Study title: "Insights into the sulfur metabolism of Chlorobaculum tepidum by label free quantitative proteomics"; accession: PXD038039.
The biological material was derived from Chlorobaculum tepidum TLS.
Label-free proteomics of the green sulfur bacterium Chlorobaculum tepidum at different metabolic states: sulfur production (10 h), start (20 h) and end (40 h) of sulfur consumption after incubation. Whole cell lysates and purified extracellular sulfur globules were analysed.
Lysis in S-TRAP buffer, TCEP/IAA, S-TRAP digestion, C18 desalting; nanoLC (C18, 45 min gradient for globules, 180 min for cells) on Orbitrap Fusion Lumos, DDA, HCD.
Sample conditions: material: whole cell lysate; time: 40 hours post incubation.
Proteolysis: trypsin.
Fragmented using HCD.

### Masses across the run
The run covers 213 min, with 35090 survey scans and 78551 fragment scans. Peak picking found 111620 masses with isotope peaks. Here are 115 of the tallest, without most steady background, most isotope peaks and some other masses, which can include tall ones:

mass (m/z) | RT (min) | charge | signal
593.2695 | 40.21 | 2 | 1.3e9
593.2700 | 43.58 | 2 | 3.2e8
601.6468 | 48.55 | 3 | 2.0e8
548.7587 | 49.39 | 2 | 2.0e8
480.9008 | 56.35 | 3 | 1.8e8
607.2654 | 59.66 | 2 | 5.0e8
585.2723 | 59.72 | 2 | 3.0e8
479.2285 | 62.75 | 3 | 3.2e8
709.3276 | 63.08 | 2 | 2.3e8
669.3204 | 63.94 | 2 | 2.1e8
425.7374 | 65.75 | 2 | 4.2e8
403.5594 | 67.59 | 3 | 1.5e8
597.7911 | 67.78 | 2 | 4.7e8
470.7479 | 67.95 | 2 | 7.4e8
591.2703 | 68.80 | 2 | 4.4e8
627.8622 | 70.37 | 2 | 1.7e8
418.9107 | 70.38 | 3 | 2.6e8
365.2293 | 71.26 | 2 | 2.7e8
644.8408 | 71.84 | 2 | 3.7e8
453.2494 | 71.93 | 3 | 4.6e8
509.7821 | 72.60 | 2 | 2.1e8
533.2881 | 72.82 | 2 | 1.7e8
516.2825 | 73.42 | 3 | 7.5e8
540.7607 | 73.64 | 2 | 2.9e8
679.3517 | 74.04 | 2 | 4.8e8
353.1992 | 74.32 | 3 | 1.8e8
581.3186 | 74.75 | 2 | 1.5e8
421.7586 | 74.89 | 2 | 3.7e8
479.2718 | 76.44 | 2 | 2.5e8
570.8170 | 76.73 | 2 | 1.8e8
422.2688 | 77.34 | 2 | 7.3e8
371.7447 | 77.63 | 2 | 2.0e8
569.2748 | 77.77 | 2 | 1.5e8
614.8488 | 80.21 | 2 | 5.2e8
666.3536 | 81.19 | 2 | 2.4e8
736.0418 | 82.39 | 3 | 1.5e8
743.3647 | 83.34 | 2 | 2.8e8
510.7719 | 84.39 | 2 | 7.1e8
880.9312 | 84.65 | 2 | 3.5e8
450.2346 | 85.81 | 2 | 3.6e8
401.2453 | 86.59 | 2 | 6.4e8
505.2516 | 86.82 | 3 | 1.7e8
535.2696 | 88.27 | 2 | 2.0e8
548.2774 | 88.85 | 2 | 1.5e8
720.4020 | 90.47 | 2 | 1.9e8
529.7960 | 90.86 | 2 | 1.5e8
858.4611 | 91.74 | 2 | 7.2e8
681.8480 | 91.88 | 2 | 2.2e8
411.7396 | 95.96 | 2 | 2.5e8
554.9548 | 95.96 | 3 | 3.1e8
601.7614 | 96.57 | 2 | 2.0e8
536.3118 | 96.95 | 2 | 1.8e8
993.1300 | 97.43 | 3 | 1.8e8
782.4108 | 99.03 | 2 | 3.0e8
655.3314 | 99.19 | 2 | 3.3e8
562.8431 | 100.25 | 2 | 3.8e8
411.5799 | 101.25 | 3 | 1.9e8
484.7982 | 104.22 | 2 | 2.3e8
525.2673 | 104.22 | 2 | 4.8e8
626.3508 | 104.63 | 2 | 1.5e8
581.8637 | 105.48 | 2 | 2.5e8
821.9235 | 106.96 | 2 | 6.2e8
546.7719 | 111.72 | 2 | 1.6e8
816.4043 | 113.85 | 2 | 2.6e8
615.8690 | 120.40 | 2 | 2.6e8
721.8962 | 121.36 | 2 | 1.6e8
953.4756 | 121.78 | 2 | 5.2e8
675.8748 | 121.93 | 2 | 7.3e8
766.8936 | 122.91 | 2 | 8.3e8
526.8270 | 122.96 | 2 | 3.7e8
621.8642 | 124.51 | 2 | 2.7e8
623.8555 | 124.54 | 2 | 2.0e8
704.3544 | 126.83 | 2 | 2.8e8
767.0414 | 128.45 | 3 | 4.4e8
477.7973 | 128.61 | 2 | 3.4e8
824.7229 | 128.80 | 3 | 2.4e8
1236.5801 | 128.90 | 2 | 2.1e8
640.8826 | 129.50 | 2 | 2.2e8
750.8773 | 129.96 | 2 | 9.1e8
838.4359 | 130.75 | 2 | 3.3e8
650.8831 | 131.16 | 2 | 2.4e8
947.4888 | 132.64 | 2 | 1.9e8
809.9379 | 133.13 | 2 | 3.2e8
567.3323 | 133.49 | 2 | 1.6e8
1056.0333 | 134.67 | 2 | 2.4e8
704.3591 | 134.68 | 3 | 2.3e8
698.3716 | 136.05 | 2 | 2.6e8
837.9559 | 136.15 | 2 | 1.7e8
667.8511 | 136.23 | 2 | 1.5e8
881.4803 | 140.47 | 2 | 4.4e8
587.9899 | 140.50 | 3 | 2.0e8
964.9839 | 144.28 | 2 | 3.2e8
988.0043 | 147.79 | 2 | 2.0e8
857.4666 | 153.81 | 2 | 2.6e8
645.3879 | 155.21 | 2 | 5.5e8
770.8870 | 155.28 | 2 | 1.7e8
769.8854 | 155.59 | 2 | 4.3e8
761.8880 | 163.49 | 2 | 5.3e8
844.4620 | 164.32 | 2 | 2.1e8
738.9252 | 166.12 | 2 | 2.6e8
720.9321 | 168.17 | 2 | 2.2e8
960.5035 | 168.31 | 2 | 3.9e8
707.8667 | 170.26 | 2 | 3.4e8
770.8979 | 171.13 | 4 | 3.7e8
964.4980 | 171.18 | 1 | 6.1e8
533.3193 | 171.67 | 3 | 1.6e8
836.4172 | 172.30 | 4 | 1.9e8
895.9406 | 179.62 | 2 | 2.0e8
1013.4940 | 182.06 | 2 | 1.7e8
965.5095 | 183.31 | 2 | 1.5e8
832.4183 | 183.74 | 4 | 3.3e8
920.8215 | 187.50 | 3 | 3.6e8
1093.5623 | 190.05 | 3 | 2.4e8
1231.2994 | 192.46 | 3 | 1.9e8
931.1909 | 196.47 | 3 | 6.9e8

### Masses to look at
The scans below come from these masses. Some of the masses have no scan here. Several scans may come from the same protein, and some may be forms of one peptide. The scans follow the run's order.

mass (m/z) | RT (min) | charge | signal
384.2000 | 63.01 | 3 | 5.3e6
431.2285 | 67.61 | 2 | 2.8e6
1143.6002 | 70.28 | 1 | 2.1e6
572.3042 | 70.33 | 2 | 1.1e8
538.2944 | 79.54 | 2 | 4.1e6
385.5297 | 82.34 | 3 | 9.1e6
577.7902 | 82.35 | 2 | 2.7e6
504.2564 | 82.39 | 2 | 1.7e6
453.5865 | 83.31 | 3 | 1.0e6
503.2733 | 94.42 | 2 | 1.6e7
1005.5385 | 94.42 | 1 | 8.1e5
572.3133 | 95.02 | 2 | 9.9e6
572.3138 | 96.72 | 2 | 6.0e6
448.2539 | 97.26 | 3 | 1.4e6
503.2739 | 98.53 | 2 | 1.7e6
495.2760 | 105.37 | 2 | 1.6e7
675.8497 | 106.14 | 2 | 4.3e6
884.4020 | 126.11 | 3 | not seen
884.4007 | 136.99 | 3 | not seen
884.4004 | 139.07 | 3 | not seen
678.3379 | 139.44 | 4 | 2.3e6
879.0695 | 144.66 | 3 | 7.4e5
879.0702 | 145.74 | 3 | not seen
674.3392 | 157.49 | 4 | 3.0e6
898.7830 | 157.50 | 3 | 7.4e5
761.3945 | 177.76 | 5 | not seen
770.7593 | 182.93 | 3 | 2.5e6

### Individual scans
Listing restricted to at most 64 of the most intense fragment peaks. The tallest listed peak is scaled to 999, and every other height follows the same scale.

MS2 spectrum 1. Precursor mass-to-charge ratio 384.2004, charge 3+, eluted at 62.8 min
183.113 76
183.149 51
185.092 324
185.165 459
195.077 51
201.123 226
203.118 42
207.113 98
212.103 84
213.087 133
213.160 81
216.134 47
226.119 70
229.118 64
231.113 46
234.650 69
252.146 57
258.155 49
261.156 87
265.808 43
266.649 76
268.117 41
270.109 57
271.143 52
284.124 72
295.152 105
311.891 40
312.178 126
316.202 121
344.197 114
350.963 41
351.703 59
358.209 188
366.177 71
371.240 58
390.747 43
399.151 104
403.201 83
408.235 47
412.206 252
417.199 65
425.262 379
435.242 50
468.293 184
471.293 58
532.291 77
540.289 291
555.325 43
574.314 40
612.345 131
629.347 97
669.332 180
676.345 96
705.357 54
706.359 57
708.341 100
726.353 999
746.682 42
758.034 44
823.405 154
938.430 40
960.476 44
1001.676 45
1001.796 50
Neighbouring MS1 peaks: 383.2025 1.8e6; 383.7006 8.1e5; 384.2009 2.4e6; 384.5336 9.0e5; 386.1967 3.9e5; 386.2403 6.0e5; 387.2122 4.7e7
Peak identities: 185.092 internal-DP-CO | 185.165 a2+ | 201.123 internal-ID-CO | 213.087 internal-DP | 213.160 b2+ | 229.118 internal-ID | 270.109 internal-DPG | 284.124 internal-PGE | 295.152 y2-NH3+ | 312.178 y2+ | 366.177 internal-DLH | 399.151 internal-DPGE | 403.201 y7-H2O++ | 408.235 y3-NH3+ | 412.206 y7++ | 425.262 y3+ | 540.289 y4+ | 669.332 y5+ | 708.341 y6-H2O+ | 726.353 y6+ | 823.405 y7+ | 938.430 y8+
First choice: VIDPGEDLHR
Match confidence: 99%
Protein: CBS domain protein (CT2044, Q8KAV7)

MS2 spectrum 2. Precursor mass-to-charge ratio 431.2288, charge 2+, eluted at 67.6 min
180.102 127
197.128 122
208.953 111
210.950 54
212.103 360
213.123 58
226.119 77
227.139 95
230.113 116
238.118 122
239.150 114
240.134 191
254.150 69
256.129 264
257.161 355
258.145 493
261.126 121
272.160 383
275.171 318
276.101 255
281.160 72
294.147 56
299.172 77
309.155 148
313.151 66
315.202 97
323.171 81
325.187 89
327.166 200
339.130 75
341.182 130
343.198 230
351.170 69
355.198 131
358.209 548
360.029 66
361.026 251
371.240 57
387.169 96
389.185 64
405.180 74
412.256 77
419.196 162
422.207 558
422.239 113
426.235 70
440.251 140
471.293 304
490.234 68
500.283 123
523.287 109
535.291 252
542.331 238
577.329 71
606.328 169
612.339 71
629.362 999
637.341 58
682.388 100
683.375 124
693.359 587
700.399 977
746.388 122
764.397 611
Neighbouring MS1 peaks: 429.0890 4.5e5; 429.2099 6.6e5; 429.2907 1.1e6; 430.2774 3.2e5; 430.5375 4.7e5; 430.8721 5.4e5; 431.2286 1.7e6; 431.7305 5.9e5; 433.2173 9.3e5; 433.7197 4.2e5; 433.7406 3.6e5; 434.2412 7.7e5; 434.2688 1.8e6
Peak identities: 212.103 internal-ASA-H2O | 230.113 internal-ASA | 238.118 b3-H2O+ | 254.150 internal-SAL-H2O | 256.129 b3+ | 257.161 y2-H2O+ | 258.145 y2-NH3+ | 272.160 internal-SAL | 275.171 y2+ | 299.172 a4+ | 309.155 b4-H2O+ | 327.166 b4+ | 343.198 internal-ASAL | 358.209 y3-CH4SO+ | 389.185 internal-LM[Oxidation]Q | 405.180 y3-NH3+ | 412.256 a5+ | 419.196 internal-SALM[Oxidation] | 422.207 y3+ | 422.239 b5-H2O+ | 440.251 b5+ | 471.293 y4-CH4SO+ | 523.287 b6-CH4SO+ | 535.291 y4+ | 542.331 y5-CH4SO+ | 606.328 y5+ | 629.362 y6-CH4SO+ | 693.359 y6+ | 700.399 y7-CH4SO+ | 746.388 y7-H2O+ | 764.397 y7+
First choice: PASALM[Oxidation]QK
Match confidence: 99%
Protein: CBS domain protein (CT2044, Q8KAV7)

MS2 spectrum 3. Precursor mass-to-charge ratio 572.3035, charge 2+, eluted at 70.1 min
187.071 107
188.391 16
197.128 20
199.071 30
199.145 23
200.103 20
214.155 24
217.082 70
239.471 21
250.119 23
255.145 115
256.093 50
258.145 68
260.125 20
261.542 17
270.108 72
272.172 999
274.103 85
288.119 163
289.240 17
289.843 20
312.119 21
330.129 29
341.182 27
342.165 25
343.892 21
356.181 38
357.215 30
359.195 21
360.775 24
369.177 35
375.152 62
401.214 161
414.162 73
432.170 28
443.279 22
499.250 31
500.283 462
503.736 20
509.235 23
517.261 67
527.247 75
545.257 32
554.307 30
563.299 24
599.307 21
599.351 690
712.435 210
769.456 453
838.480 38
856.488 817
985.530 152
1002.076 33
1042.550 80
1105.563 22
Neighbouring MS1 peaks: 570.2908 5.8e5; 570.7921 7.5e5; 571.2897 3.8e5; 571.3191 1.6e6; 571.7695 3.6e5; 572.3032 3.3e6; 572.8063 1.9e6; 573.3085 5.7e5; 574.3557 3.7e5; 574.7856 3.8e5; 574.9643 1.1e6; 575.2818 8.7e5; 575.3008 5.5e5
Peak identities: 187.071 internal-GE | 199.071 internal-ES-H2O | 199.145 internal-VV | 217.082 internal-ES | 255.145 y2-NH3+ | 256.093 internal-GES-H2O | 258.145 internal-SGL | 260.125 a3+ | 270.108 b3-H2O+ | 272.172 y2+ | 274.103 internal-GES | 288.119 b3+ | 357.215 internal-SGLV | 375.152 b4+ | 401.214 y3+ | 414.162 b5-H2O+ | 432.170 b5+ | 500.283 y4+ | 517.261 a6+ | 527.247 b6-H2O+ | 545.257 b6+ | 563.299 precursor-H2O++ | 599.351 y5+ | 712.435 y6+ | 769.456 y7+ | 838.480 y8-H2O+ | 856.488 y8+ | 985.530 y9+ | 1042.550 y10+
First choice: TGESGLVVEPR
Match confidence: 99%
Protein: CBS domain protein (CT2044, Q8KAV7)

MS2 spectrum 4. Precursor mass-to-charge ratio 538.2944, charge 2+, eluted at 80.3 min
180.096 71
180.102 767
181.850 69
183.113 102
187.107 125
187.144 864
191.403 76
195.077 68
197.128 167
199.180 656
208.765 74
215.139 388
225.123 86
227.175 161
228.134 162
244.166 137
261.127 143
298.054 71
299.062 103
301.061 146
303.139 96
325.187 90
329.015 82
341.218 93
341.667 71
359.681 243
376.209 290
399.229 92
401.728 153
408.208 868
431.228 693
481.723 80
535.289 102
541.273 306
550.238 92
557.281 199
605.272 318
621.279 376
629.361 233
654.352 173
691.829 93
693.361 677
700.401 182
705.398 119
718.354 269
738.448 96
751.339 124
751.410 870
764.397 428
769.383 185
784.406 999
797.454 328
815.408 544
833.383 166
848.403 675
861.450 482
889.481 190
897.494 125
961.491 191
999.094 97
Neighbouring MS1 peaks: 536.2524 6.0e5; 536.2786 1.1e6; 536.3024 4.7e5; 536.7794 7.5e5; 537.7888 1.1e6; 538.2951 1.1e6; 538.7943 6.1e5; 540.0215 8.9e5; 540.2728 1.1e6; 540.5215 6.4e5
Compared with scan 2, this peptide measures about 214.13 Da heavier. Shared peaks include that scan's y4+, y6+ and y7+.
Peak identities: 187.144 a2+ | 197.128 b2-H2O+ | 215.139 b2+ | 399.229 y8-CH4SO++ | 431.228 y8++ | 535.289 y4+ | 629.361 y6-CH4SO+ | 693.361 y6+ | 700.401 y7-CH4SO+ | 764.397 y7+ | 797.454 y8-CH4SO+ | 861.450 y8+
First choice: TLPASALM[Oxidation]QK
Match confidence: 90%
Protein: CBS domain protein (CT2044, Q8KAV7)
Likely also present: ILGGIANM[Oxidation]NR [z=2] - 227.175 b2+ | 341.218 b4+ | 550.238 y4+ | 621.279 y5+ | 848.403 y8+ | 961.491 y9+

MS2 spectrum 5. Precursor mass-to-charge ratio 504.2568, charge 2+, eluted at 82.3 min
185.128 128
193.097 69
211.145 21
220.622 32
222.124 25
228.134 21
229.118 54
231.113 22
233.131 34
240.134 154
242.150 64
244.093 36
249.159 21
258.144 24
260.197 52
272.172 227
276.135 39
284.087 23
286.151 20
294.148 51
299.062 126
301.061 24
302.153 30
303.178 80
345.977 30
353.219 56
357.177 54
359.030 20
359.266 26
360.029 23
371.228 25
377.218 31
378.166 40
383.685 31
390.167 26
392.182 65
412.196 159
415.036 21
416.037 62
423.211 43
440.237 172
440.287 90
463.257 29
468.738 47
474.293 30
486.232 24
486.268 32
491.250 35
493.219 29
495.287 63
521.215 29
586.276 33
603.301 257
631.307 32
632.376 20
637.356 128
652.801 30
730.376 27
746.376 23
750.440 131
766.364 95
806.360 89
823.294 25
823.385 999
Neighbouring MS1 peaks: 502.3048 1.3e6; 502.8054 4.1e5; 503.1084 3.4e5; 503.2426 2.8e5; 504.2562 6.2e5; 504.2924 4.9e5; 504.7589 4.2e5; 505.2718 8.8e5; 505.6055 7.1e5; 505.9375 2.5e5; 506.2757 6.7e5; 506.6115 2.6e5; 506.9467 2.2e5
Peak identities: 185.128 b2+ | 242.150 b3+ | 286.151 y2-NH3+ | 302.153 y4++ | 303.178 y2+ | 383.685 y5++ | 412.196 y6++ | 423.211 y3-NH3+ | 440.237 y3+ | 468.738 y7++ | 521.215 internal-GYYH | 586.276 y4-NH3+ | 603.301 y4+ | 766.364 y5+ | 806.360 y6-NH3+ | 823.385 y6+
First choice: AIGYYHQR
Match confidence: 99%
Protein: CRISPR-associated protein, CT1133 family (CT1133, Q8KDC1)

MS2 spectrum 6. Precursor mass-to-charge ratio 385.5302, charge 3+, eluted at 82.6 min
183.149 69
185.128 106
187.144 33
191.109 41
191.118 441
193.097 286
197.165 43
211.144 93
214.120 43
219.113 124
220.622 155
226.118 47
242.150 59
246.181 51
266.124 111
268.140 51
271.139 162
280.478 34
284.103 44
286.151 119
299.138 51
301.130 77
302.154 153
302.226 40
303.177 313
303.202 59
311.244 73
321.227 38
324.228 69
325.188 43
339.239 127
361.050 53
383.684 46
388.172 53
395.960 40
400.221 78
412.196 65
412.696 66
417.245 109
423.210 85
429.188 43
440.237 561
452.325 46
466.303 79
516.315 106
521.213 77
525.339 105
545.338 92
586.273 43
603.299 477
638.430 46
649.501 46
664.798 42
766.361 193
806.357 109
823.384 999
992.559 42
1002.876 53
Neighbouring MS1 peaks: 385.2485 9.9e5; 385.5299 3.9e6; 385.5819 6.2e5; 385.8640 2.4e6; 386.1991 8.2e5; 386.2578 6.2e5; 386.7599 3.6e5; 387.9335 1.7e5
Compared with scan 5, this peptide measures about 147.07 Da heavier. The peaks in common include that scan's y2+, y3+, y4+, y4++, y5+, y5++, y6+ and y6++.
Peak identities: 185.128 internal-AI | 191.118 a2+ | 219.113 b2+ | 220.622 y3++ | 242.150 internal-AIG | 266.124 internal-HQ | 286.151 y2-NH3+ | 301.130 internal-YH | 302.154 y4++ | 303.177 y2+ | 383.684 y5++ | 412.196 y6++ | 412.696 y6++ isotope | 423.210 y3-NH3+ | 429.188 internal-YHQ | 440.237 y3+ | 521.213 internal-GYYH | 586.273 y4-NH3+ | 603.299 y4+ | 766.361 y5+ | 806.357 y6-NH3+ | 823.384 y6+
First choice: FAIGYYHQR
Match confidence: 99%
Protein: CRISPR-associated protein, CT1133 family (CT1133, Q8KDC1)

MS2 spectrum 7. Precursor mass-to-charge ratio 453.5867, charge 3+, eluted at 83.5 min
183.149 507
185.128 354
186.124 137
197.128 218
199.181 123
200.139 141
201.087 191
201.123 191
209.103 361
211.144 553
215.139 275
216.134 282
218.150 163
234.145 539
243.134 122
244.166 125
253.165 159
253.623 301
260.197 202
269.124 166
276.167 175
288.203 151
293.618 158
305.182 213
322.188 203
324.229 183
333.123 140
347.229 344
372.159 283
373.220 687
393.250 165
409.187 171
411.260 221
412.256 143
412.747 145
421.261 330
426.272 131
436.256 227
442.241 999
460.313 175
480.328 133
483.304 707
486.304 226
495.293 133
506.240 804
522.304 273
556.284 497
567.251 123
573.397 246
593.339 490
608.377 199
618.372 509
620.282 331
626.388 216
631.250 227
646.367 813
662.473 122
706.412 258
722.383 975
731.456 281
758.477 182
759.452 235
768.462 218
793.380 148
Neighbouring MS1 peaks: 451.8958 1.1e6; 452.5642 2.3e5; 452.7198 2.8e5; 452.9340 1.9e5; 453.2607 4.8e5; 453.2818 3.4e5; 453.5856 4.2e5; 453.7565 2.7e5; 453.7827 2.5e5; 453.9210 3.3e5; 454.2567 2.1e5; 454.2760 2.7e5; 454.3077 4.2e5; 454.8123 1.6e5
Peak identities: 216.134 b2+ | 253.623 y4++ | 305.182 b6-NH3++ | 409.187 y3+ | 426.272 b4+ | 442.241 y4-CH4SO+ | 506.240 y4+ | 556.284 y5-CH4SO+ | 608.377 b6-H2O+ | 620.282 y5+ | 626.388 b6+
First choice: SKPIISINPSM[Oxidation]R
Match confidence: 85%
Other possibilities: other (confidence 15%)
Protein: CBS domain protein (CT2044, Q8KAV7)

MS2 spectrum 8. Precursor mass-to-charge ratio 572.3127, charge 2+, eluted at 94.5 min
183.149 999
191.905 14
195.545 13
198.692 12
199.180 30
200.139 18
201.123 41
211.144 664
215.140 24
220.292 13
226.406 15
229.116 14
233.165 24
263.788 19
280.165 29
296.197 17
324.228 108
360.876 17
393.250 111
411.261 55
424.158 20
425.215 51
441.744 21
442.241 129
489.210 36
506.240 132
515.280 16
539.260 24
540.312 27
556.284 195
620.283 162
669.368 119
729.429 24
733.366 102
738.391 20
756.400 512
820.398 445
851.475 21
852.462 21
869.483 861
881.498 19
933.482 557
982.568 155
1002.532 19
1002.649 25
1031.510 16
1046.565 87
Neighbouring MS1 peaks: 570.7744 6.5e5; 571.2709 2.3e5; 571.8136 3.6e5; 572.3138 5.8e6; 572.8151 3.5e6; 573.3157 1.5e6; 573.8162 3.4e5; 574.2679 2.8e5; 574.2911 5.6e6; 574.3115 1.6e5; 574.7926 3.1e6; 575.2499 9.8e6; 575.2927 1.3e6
Relative to scan 7, this peptide measures about 215.13 Da lighter. Recurring here: that scan's y4+ and y5+. Shifted by that mass: scan 7's b4+ to 211.144 (b2+ here), b6+ to 411.261 (b4+ here).
Peak identities: 183.149 a2+ | 201.123 internal-IS | 211.144 b2+ | 324.228 b3+ | 393.250 b4-H2O+ | 411.261 b4+ | 442.241 y4-CH4SO+ | 489.210 y4-NH3+ | 506.240 y4+ | 540.312 precursor-CH4SO++ | 556.284 y5-CH4SO+ | 620.283 y5+ | 669.368 y6-CH4SO+ | 733.366 y6+ | 756.400 y7-CH4SO+ | 820.398 y7+ | 869.483 y8-CH4SO+ | 933.482 y8+ | 982.568 y9-CH4SO+ | 1046.565 y9+
First choice: PIISINPSM[Oxidation]R
Match confidence: 98%
Protein: CBS domain protein (CT2044, Q8KAV7)

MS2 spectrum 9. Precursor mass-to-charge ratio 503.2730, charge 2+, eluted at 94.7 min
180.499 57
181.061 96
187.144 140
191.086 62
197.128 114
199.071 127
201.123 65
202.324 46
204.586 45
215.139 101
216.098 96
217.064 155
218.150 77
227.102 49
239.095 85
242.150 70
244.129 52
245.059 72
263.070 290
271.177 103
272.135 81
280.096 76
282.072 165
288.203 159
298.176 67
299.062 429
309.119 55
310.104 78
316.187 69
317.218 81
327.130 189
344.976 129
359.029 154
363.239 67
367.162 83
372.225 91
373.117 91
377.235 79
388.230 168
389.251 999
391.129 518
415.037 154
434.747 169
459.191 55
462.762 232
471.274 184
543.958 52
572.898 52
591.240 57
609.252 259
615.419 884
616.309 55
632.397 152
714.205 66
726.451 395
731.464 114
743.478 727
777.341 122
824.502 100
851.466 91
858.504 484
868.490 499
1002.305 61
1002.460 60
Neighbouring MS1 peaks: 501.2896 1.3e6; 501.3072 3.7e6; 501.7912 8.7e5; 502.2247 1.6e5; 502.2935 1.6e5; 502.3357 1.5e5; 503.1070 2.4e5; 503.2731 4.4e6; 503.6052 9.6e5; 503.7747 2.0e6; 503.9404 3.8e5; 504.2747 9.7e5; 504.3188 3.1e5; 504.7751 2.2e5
Peak identities: 187.144 internal-IT-CO | 197.128 internal-IT-H2O | 199.071 b2-CH4SO+ | 215.139 internal-IT | 242.150 internal-QL | 245.059 b2-H2O+ | 263.070 b2+ | 271.177 y2-NH3+ | 288.203 y2+ | 327.130 b3-CH4SO+ | 363.239 y6-H2O++ | 372.225 y3-NH3+ | 373.117 b3-H2O+ | 389.251 y3+ | 391.129 b3+ | 471.274 precursor-CH4SO++ | 615.419 y5+ | 726.451 y6-NH3+ | 743.478 y6+ | 858.504 y7+
First choice: M[Oxidation]DQLITLR
Match confidence: 99%
Protein: CBS domain protein (CT2044, Q8KAV7)

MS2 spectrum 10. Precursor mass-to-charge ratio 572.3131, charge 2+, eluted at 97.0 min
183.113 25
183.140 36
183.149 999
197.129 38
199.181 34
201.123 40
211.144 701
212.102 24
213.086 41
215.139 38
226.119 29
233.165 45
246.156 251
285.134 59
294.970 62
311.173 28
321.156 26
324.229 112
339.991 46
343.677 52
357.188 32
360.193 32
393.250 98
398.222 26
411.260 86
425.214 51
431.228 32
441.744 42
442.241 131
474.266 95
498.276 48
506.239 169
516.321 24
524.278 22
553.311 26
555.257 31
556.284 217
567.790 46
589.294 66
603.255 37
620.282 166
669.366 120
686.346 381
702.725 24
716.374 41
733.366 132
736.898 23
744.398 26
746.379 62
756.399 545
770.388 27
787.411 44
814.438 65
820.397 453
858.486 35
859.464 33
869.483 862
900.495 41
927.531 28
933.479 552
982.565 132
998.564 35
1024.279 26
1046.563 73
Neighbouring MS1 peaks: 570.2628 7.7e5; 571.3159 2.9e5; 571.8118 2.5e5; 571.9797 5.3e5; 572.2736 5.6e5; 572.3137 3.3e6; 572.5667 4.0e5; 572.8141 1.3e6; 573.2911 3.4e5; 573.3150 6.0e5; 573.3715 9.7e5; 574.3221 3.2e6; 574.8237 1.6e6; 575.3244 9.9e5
The same precursor as scan 8, but 2 min later. The peaks in common include that scan's b3+, b4+, y4+, y5+, y6+, y7+, y8+ and y9+.
Peak identities: 183.113 internal-IS-H2O | 183.149 a2+ | 201.123 internal-IS | 211.144 b2+ | 212.102 internal-NP | 324.229 b3+ | 393.250 b4-H2O+ | 411.260 b4+ | 442.241 y4-CH4SO+ | 506.239 y4+ | 556.284 y5-CH4SO+ | 603.255 y5-NH3+ | 620.282 y5+ | 669.366 y6-CH4SO+ | 733.366 y6+ | 756.399 y7-CH4SO+ | 820.397 y7+ | 869.483 y8-CH4SO+ | 933.479 y8+ | 982.565 y9-CH4SO+ | 1046.563 y9+
First choice: PIISINPSM[Oxidation]R
Match confidence: 98%
Protein: CBS domain protein (CT2044, Q8KAV7)

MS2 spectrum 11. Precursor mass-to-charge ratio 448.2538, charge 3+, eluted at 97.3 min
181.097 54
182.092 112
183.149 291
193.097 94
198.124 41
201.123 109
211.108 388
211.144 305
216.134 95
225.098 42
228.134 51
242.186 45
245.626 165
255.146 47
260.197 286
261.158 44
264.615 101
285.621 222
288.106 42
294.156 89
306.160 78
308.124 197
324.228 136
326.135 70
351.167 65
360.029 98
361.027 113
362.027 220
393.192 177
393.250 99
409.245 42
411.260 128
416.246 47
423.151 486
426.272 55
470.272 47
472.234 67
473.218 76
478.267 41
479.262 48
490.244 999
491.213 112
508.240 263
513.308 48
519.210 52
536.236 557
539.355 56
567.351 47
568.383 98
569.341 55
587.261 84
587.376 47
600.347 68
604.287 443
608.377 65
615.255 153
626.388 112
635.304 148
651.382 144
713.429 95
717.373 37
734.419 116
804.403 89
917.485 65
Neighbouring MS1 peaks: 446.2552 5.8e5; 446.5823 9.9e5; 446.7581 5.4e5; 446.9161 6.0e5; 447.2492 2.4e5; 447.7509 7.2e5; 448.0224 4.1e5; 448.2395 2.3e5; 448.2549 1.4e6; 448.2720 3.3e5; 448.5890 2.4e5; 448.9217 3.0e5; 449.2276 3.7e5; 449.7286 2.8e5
Compared with scan 7, the neutral mass is about 16.00 Da lighter. Recurring here: scan 7's b2+, b4+ and b6+. Shifted by that mass, divided by the ion's charge: that scan's y3+ to 393.192, y4+ to 490.244, y4++ to 245.626, y5+ to 604.287.
Peak identities: 198.124 b2-H2O+ | 216.134 b2+ | 245.626 y4++ | 306.160 y2+ | 324.228 internal-PII | 393.192 y3+ | 409.245 b4-NH3+ | 411.260 internal-PIIS | 426.272 b4+ | 472.234 y4-H2O+ | 473.218 y4-NH3+ | 490.244 y4+ | 539.355 b5+ | 587.261 y5-NH3+ | 604.287 y5+ | 608.377 b6-H2O+ | 626.388 b6+ | 717.373 y6+ | 804.403 y7+ | 917.485 y8+
First choice: SKPIISINPSMR
Match confidence: 99%
Protein: CBS domain protein (CT2044, Q8KAV7)

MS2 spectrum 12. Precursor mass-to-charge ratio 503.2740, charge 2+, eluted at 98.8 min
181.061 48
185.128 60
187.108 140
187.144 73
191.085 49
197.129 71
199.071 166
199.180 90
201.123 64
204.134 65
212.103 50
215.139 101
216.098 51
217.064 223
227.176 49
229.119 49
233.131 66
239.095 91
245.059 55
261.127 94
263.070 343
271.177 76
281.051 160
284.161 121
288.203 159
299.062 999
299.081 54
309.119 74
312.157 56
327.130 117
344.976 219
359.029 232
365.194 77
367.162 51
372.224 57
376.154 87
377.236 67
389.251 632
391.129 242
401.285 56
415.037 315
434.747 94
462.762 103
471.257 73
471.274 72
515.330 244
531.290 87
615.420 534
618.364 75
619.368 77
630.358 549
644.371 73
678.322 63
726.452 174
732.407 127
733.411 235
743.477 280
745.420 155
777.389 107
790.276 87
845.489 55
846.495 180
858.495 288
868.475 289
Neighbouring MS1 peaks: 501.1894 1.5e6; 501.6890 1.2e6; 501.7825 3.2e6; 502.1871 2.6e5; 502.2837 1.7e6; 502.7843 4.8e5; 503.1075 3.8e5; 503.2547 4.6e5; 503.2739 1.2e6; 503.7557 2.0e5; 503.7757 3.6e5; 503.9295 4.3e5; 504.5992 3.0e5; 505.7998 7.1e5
The same precursor as scan 9, but 4 min later. Shared peaks include that scan's b2+, b3+, y2+, y3+, y5+ and y6+.
Peak identities: 199.071 b2-CH4SO+ | 245.059 b2-H2O+ | 263.070 b2+ | 271.177 y2-NH3+ | 288.203 y2+ | 327.130 b3-CH4SO+ | 372.224 y3-NH3+ | 389.251 y3+ | 391.129 b3+ | 471.274 precursor-CH4SO++ | 615.420 y5+ | 726.452 y6-NH3+ | 743.477 y6+
First choice: M[Oxidation]DQLITLR
Match confidence: 99%
Protein: CBS domain protein (CT2044, Q8KAV7)
Likely also present: M[Oxidation]DIDNLLR [z=2] - 376.154 b3+ | 401.285 y3+ | 515.330 y4+ | 630.358 y5+

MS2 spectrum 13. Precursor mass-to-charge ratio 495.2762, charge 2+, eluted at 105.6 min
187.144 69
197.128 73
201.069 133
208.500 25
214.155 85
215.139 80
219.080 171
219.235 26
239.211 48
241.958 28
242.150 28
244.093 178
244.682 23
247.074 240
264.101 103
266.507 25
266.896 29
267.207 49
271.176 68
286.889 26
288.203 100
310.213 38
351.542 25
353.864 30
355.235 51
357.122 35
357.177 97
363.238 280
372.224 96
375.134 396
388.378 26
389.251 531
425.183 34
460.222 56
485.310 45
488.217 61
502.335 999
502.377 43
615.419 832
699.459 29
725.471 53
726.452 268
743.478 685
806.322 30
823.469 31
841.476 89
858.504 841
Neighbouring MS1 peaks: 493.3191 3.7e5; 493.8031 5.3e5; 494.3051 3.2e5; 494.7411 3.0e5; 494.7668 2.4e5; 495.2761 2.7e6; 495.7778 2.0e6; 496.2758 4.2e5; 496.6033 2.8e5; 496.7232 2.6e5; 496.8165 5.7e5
Relative to scan 9, the neutral mass is about 15.99 Da lighter. The peaks in common include that scan's y2+, y3+, y5+, y6+ and y7+. Shifted by that mass: scan 9's b2+ to 247.074, b3+ to 375.134.
Peak identities: 187.144 internal-IT-CO | 197.128 internal-IT-H2O | 214.155 internal-QL-CO | 215.139 internal-IT | 219.080 a2+ | 242.150 internal-QL | 244.093 internal-DQ | 247.074 b2+ | 271.176 y2-NH3+ | 288.203 y2+ | 355.235 internal-QLI | 357.122 b3-H2O+ | 357.177 internal-DQL | 363.238 y6-H2O++ | 372.224 y3-NH3+ | 375.134 b3+ | 389.251 y3+ | 460.222 a4+ | 485.310 y4-NH3+ | 488.217 b4+ | 502.335 y4+ | 615.419 y5+ | 725.471 y6-H2O+ | 726.452 y6-NH3+ | 743.478 y6+ | 841.476 y7-NH3+ | 858.504 y7+
First choice: MDQLITLR
Match confidence: 99%
Protein: CBS domain protein (CT2044, Q8KAV7)

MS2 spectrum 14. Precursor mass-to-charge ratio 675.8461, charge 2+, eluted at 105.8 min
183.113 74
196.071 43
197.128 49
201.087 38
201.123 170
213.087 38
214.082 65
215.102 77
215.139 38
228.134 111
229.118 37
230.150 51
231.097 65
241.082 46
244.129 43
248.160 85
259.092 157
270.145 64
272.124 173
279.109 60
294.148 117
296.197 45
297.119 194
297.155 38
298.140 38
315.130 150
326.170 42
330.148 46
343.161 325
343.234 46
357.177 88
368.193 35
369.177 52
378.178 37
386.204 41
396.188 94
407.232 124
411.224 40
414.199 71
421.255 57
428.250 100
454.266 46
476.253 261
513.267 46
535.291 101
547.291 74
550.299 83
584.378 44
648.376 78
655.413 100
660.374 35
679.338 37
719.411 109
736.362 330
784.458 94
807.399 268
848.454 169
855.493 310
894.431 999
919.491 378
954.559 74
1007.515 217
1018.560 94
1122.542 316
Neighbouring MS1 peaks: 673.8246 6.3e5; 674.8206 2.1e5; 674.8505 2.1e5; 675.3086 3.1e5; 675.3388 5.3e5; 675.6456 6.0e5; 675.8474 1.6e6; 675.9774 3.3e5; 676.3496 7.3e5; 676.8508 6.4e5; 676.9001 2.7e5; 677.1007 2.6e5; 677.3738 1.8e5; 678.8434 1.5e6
Peak identities: 214.082 b3-H2O+ | 230.150 y2-CH4SO+ | 294.148 y2+ | 315.130 b4-H2O+ | 343.234 y3-CH4SO+ | 407.232 y3+ | 414.199 b5-H2O+ | 535.291 y4+ | 584.378 y5-CH4SO+ | 648.376 y5+ | 655.413 y6-CH4SO+ | 719.411 y6+ | 784.458 y7-CH4SO+ | 848.454 y7+ | 855.493 y8-CH4SO+ | 919.491 y8+ | 954.559 y9-CH4SO+ | 1018.560 y9+
First choice: GSSTVAEALQLM[Oxidation]K
Match confidence: 90%
Protein: CBS domain protein (CT2044, Q8KAV7)
Likely also present: AGVDISAGEEFVR [z=2] - 228.134 b3+ | 343.161 b4+ | 421.255 y3+ | 550.299 y4+ | 679.338 y5+ | 736.362 y6+ | 807.399 y7+ | 894.431 y8+ | 1007.515 y9+ | 1122.542 y10+

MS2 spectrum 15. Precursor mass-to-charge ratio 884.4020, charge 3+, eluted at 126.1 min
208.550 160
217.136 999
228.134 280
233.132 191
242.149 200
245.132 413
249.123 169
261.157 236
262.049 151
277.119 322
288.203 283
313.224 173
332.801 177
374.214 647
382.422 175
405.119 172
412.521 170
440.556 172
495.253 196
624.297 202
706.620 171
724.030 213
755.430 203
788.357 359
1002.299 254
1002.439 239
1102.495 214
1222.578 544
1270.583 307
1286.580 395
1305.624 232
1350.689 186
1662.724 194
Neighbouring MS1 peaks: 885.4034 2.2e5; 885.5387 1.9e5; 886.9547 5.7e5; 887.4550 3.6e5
Peak identities: 217.136 a2+ | 228.134 internal-AGV | 242.149 internal-LAG | 245.132 b2+ | 374.214 y3+ | 788.357 y7-CH4SO+ | 1102.495 y9+ | 1222.578 y11-CH4SO+ | 1286.580 y11+
First choice: MLAGVFEGIGNEM[Oxidation]PSHLSM[Oxidation]EDQAR
Match confidence: 60%
Other possibilities: other (confidence 40%)
Protein: CRISPR-associated protein, CT1133 family (CT1133, Q8KDC1), if the peptide is right

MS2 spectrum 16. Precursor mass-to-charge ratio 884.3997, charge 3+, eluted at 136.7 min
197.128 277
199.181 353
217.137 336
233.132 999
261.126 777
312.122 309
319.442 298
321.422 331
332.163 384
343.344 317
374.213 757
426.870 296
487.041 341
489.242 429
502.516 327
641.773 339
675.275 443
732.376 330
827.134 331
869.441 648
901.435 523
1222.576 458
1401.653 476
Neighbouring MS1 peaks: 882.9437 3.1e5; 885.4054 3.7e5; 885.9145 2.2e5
Peak identities: 197.128 b2-CH4SO+ | 233.132 a2+ | 261.126 b2+ | 332.163 b3+ | 374.213 y3+ | 489.242 y4+
First choice: M[Oxidation]LAGVFEGIGNEM[Oxidation]PSHLSMEDQAR
Match confidence: 35%
Other possibilities: M[Oxidation]LAGVFEGIGNEMPSHLSM[Oxidation]EDQAR (confidence 25%); other (confidence 40%)
The peaks do not settle the modification site.
Protein: CRISPR-associated protein, CT1133 family (CT1133, Q8KDC1), if the peptide is right

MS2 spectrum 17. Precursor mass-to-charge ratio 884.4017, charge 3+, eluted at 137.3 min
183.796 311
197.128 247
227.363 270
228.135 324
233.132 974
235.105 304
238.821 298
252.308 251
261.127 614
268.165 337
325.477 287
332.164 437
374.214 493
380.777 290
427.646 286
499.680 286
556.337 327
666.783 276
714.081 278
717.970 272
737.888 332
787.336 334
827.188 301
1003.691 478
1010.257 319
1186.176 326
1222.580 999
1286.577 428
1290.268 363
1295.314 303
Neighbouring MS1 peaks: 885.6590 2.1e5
Peak identities: 197.128 b2-CH4SO+ | 228.135 internal-AGV | 233.132 a2+ | 261.127 b2+ | 268.165 b3-CH4SO+ | 332.164 b3+ | 374.214 y3+ | 1222.580 y11-CH4SO+ | 1286.577 y11+
First choice: M[Oxidation]LAGVFEGIGNEMPSHLSM[Oxidation]EDQAR
Match confidence: 60%
Other possibilities: other (confidence 40%)
Protein: CRISPR-associated protein, CT1133 family (CT1133, Q8KDC1), if the peptide is right

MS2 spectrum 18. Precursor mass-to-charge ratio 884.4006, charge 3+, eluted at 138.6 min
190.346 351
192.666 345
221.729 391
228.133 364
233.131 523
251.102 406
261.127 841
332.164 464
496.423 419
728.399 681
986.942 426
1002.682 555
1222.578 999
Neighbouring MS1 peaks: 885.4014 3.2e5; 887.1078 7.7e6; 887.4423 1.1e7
Peak identities: 228.133 internal-AGV | 233.131 a2+ | 261.127 b2+ | 332.164 b3+ | 1222.578 y11-CH4SO+
First choice: M[Oxidation]LAGVFEGIGNEMPSHLSM[Oxidation]EDQAR
Match confidence: 35%
Other possibilities: M[Oxidation]LAGVFEGIGNEM[Oxidation]PSHLSMEDQAR (confidence 25%); other (confidence 40%)
The peaks do not settle the modification site.
Protein: CRISPR-associated protein, CT1133 family (CT1133, Q8KDC1), if the peptide is right

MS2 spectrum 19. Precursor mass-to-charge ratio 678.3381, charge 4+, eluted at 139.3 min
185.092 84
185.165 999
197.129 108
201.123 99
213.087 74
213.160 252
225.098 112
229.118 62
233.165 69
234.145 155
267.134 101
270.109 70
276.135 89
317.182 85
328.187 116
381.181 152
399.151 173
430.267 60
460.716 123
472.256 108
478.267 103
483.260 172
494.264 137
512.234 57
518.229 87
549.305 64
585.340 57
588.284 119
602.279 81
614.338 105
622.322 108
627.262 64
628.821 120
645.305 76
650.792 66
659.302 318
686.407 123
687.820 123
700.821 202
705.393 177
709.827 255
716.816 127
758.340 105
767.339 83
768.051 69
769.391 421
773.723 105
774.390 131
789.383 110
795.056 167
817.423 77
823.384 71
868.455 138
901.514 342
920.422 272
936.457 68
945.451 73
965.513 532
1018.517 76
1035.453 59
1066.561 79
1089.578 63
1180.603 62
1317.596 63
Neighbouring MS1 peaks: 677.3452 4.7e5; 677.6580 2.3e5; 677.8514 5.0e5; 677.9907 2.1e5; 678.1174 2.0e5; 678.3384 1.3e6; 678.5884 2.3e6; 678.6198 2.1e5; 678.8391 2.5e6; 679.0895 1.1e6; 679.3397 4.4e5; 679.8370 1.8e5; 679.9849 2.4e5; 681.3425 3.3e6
Peak identities: 185.165 a2+ | 213.160 b2+ | 234.145 y2+ | 270.109 internal-DPG | 317.182 y3-CH4SO+ | 328.187 b3+ | 381.181 y3+ | 399.151 internal-DPGE | 430.267 y4-CH4SO+ | 472.256 internal-PVFQ | 483.260 y8++ | 494.264 y4+ | 512.234 internal-PGEDL | 585.340 internal-PVFQI | 622.322 y5+ | 705.393 y6-CH4SO+ | 769.391 y6+ | 795.056 y20+++ | 868.455 y7+ | 901.514 y8-CH4SO+ | 936.457 y15++ | 965.513 y8+ | 1066.561 y9+ | 1180.603 y10+
First choice: VIDPGEDLHRDPWNTPVFQIM[Oxidation]SK
Match confidence: 99%
Protein: CBS domain protein (CT2044, Q8KAV7)

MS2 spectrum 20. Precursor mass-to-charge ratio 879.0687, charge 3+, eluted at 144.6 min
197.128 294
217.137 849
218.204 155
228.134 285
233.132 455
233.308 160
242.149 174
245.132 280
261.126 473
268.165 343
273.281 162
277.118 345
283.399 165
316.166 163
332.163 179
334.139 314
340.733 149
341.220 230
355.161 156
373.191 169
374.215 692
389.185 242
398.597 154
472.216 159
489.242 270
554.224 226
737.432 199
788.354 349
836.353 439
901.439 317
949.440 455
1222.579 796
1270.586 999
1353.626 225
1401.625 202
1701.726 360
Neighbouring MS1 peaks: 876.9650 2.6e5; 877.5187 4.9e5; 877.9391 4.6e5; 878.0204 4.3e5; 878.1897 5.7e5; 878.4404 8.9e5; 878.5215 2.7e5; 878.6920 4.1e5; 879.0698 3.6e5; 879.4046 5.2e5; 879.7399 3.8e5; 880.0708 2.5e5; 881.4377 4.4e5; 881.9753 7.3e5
Peak identities: 197.128 b2-CH4SO+ | 228.134 internal-AGV | 233.132 a2+ | 242.149 internal-LAG | 261.126 b2+ | 268.165 b3-CH4SO+ | 277.118 internal-FE | 332.163 b3+ | 334.139 internal-FEG | 341.220 internal-LAGV | 374.215 y3+ | 389.185 b4+ | 472.216 y4-NH3+ | 489.242 y4+ | 836.353 y7+ | 949.440 y8+ | 1270.586 y11+ | 1401.625 y12+ | 1701.726 y15+
First choice: M[Oxidation]LAGVFEGIGNEMPSHLSMEDQAR
Match confidence: 90%
Protein: CRISPR-associated protein, CT1133 family (CT1133, Q8KDC1)

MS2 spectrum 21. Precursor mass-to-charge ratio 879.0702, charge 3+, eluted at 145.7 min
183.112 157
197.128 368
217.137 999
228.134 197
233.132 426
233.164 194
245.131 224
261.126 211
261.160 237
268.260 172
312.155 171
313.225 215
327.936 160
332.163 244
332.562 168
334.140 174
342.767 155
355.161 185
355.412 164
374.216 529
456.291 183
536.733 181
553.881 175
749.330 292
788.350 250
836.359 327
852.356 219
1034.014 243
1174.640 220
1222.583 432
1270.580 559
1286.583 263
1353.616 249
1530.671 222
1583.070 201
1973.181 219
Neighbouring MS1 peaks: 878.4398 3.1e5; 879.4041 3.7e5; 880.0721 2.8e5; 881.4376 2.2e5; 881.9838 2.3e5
Same precursor as scan 20. Recurring here: scan 20's b2+, b3+, y3+, y7+ and y11+.
Peak identities: 197.128 b2-CH4SO+ | 228.134 internal-AGV | 233.132 a2+ | 261.126 b2+ | 332.163 b3+ | 334.140 internal-FEG | 374.216 y3+ | 749.330 y6+ | 836.359 y7+ | 1270.580 y11+ | 1530.671 y13+
First choice: M[Oxidation]LAGVFEGIGNEMPSHLSMEDQAR
Match confidence: 85%
Other possibilities: other (confidence 15%)
Protein: CRISPR-associated protein, CT1133 family (CT1133, Q8KDC1)

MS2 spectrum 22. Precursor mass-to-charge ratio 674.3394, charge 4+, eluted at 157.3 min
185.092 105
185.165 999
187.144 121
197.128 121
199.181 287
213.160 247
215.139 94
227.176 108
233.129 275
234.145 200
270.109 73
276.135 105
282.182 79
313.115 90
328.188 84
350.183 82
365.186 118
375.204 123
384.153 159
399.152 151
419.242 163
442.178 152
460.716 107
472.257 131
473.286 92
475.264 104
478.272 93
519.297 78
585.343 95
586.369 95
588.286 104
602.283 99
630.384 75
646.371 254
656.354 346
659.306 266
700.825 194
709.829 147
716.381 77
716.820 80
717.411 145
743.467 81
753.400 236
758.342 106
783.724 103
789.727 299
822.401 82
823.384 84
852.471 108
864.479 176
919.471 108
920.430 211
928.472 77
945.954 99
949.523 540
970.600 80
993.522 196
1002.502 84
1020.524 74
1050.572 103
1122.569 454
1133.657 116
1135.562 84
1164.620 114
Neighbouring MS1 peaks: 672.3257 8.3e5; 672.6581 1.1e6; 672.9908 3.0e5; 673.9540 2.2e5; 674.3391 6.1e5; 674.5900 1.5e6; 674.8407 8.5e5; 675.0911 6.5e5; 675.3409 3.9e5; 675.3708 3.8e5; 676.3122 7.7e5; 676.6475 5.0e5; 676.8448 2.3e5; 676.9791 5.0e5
Against scan 19, the neutral mass is about 15.99 Da lighter. Recurring here: scan 19's b2+, b3+ and y2+. Moved by the same mass: that scan's y3+ to 365.186, y4+ to 478.272, y6+ to 753.400, y7+ to 852.471, y8+ to 949.523.
Peak identities: 185.165 a2+ | 213.160 b2+ | 234.145 y2+ | 270.109 internal-DPG | 328.188 b3+ | 365.186 y3+ | 375.204 internal-VFQ | 399.152 internal-DPGE | 472.257 internal-PVFQ | 475.264 y8++ | 478.272 y4+ | 585.343 internal-PVFQI | 716.381 internal-PVFQIM | 753.400 y6+ | 789.727 y20+++ | 852.471 y7+ | 919.471 y15-H2O++ | 928.472 y15++ | 949.523 y8+ | 1050.572 y9+ | 1135.562 y19++ | 1164.620 y10+
First choice: VIDPGEDLHRDPWNTPVFQIMSK
Match confidence: 99%
Protein: CBS domain protein (CT2044, Q8KAV7)

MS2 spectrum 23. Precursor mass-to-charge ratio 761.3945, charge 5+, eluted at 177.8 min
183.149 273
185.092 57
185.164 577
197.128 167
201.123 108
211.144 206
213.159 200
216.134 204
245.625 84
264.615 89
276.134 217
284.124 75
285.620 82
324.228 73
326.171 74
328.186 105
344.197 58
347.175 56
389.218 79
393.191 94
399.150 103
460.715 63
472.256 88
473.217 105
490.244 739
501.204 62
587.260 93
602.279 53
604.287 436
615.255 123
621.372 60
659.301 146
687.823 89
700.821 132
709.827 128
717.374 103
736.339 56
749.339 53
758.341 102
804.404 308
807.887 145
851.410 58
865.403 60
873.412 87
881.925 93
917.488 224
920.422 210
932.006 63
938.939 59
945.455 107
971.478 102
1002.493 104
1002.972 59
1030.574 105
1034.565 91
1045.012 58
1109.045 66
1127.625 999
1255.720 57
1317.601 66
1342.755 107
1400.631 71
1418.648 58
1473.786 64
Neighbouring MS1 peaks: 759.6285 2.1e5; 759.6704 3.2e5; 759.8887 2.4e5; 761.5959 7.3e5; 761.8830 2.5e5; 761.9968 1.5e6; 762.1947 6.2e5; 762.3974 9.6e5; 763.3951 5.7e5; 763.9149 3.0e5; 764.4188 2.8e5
Against scan 22, the neutral mass is about 1108.61 Da heavier. The peaks in common include that scan's b2+ and b3+. Shifted by that mass: scan 22's y2+ to 1342.755 (y12+ here), y3+ to 1473.786 (y13+ here).
Peak identities: 183.149 internal-PI-CO | 185.092 internal-PS | 185.164 a2+ | 197.128 internal-PV | 201.123 internal-IS | 211.144 internal-PI | 213.159 b2+ | 216.134 internal-SK | 245.625 y4++ | 276.134 internal-FQ | 284.124 internal-PGE | 324.228 internal-PII | 326.171 internal-IDP | 328.186 b3+ | 344.197 internal-PVF | 347.175 internal-MSK | 389.218 internal-FQI | 393.191 y3+ | 399.150 internal-DPGE | 472.256 internal-PVFQ | 473.217 y4-NH3+ | 490.244 y4+ | 587.260 y5-NH3+ | 604.287 y5+ | 717.374 y6+ | 804.404 y7+ | 873.412 b15++ | 917.488 y8+ | 971.478 b17++ | 1030.574 y9+ | 1045.012 b18++ | 1109.045 b19++ | 1127.625 y10+ | 1255.720 y11+ | 1342.755 y12+ | 1473.786 y13+
First choice: VIDPGEDLHRDPWNTPVFQIMSKPIISINPSMR
Match confidence: 99%
Protein: CBS domain protein (CT2044, Q8KAV7)

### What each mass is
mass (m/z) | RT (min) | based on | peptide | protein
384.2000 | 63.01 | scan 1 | VIDPGEDLHR | CBS domain protein (Q8KAV7)
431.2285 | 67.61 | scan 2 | PASALM[Oxidation]QK | CBS domain protein (Q8KAV7)
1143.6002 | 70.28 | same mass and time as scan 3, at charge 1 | TGESGLVVEPR | CBS domain protein (Q8KAV7)
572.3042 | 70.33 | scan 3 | TGESGLVVEPR | CBS domain protein (Q8KAV7)
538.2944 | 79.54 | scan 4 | TLPASALM[Oxidation]QK | CBS domain protein (Q8KAV7)
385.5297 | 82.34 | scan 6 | FAIGYYHQR | CRISPR-associated protein, CT1133 family (Q8KDC1)
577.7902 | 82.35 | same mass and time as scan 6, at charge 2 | FAIGYYHQR | CRISPR-associated protein, CT1133 family (Q8KDC1)
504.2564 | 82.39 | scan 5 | AIGYYHQR | CRISPR-associated protein, CT1133 family (Q8KDC1)
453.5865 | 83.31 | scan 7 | SKPIISINPSM[Oxidation]R | CBS domain protein (Q8KAV7)
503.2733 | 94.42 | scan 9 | M[Oxidation]DQLITLR | CBS domain protein (Q8KAV7)
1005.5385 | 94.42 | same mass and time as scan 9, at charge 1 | M[Oxidation]DQLITLR | CBS domain protein (Q8KAV7)
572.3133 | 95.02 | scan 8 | PIISINPSM[Oxidation]R | CBS domain protein (Q8KAV7)
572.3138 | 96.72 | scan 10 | PIISINPSM[Oxidation]R | CBS domain protein (Q8KAV7)
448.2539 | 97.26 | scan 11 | SKPIISINPSMR | CBS domain protein (Q8KAV7)
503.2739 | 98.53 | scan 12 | M[Oxidation]DQLITLR | CBS domain protein (Q8KAV7)
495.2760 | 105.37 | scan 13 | MDQLITLR | CBS domain protein (Q8KAV7)
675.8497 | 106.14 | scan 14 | GSSTVAEALQLM[Oxidation]K | CBS domain protein (Q8KAV7)
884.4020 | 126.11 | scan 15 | MLAGVFEGIGNEM[Oxidation]PSHLSM[Oxidation]EDQAR (uncertain) | CRISPR-associated protein, CT1133 family (Q8KDC1), if the peptide is right
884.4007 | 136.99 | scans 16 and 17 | M[Oxidation]LAGVFEGIGNEMPSHLSM[Oxidation]EDQAR (uncertain) | CRISPR-associated protein, CT1133 family (Q8KDC1), if the peptide is right
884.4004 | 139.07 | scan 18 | M[Oxidation]LAGVFEGIGNEMPSHLSM[Oxidation]EDQAR (only a guess) | CRISPR-associated protein, CT1133 family (Q8KDC1), if the peptide is right
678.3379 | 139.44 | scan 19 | VIDPGEDLHRDPWNTPVFQIM[Oxidation]SK | CBS domain protein (Q8KAV7)
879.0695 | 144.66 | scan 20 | M[Oxidation]LAGVFEGIGNEMPSHLSMEDQAR | CRISPR-associated protein, CT1133 family (Q8KDC1)
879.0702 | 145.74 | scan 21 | M[Oxidation]LAGVFEGIGNEMPSHLSMEDQAR | CRISPR-associated protein, CT1133 family (Q8KDC1)
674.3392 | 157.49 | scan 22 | VIDPGEDLHRDPWNTPVFQIMSK | CBS domain protein (Q8KAV7)
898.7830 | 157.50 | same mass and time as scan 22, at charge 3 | VIDPGEDLHRDPWNTPVFQIMSK | CBS domain protein (Q8KAV7)
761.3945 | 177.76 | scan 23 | VIDPGEDLHRDPWNTPVFQIMSKPIISINPSMR | CBS domain protein (Q8KAV7)
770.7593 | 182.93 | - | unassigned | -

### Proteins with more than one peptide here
- Scans 1, 2, 3, 4, 7, 8, 9, 10, 11, 12, 13, 14, 19, 22 and 23: 10 peptides of CBS domain protein (CT2044, Q8KAV7). These scans cover residues 1-18, 25-37, 39-49 and 67-99 of its 148 residues.
- Scans 5, 6, 20 and 21: 3 peptides of CRISPR-associated protein, CT1133 family (CT1133, Q8KDC1). These scans cover residues 552-584 of its 597 residues. Scans 15, 16, 17 and 18 may belong here too.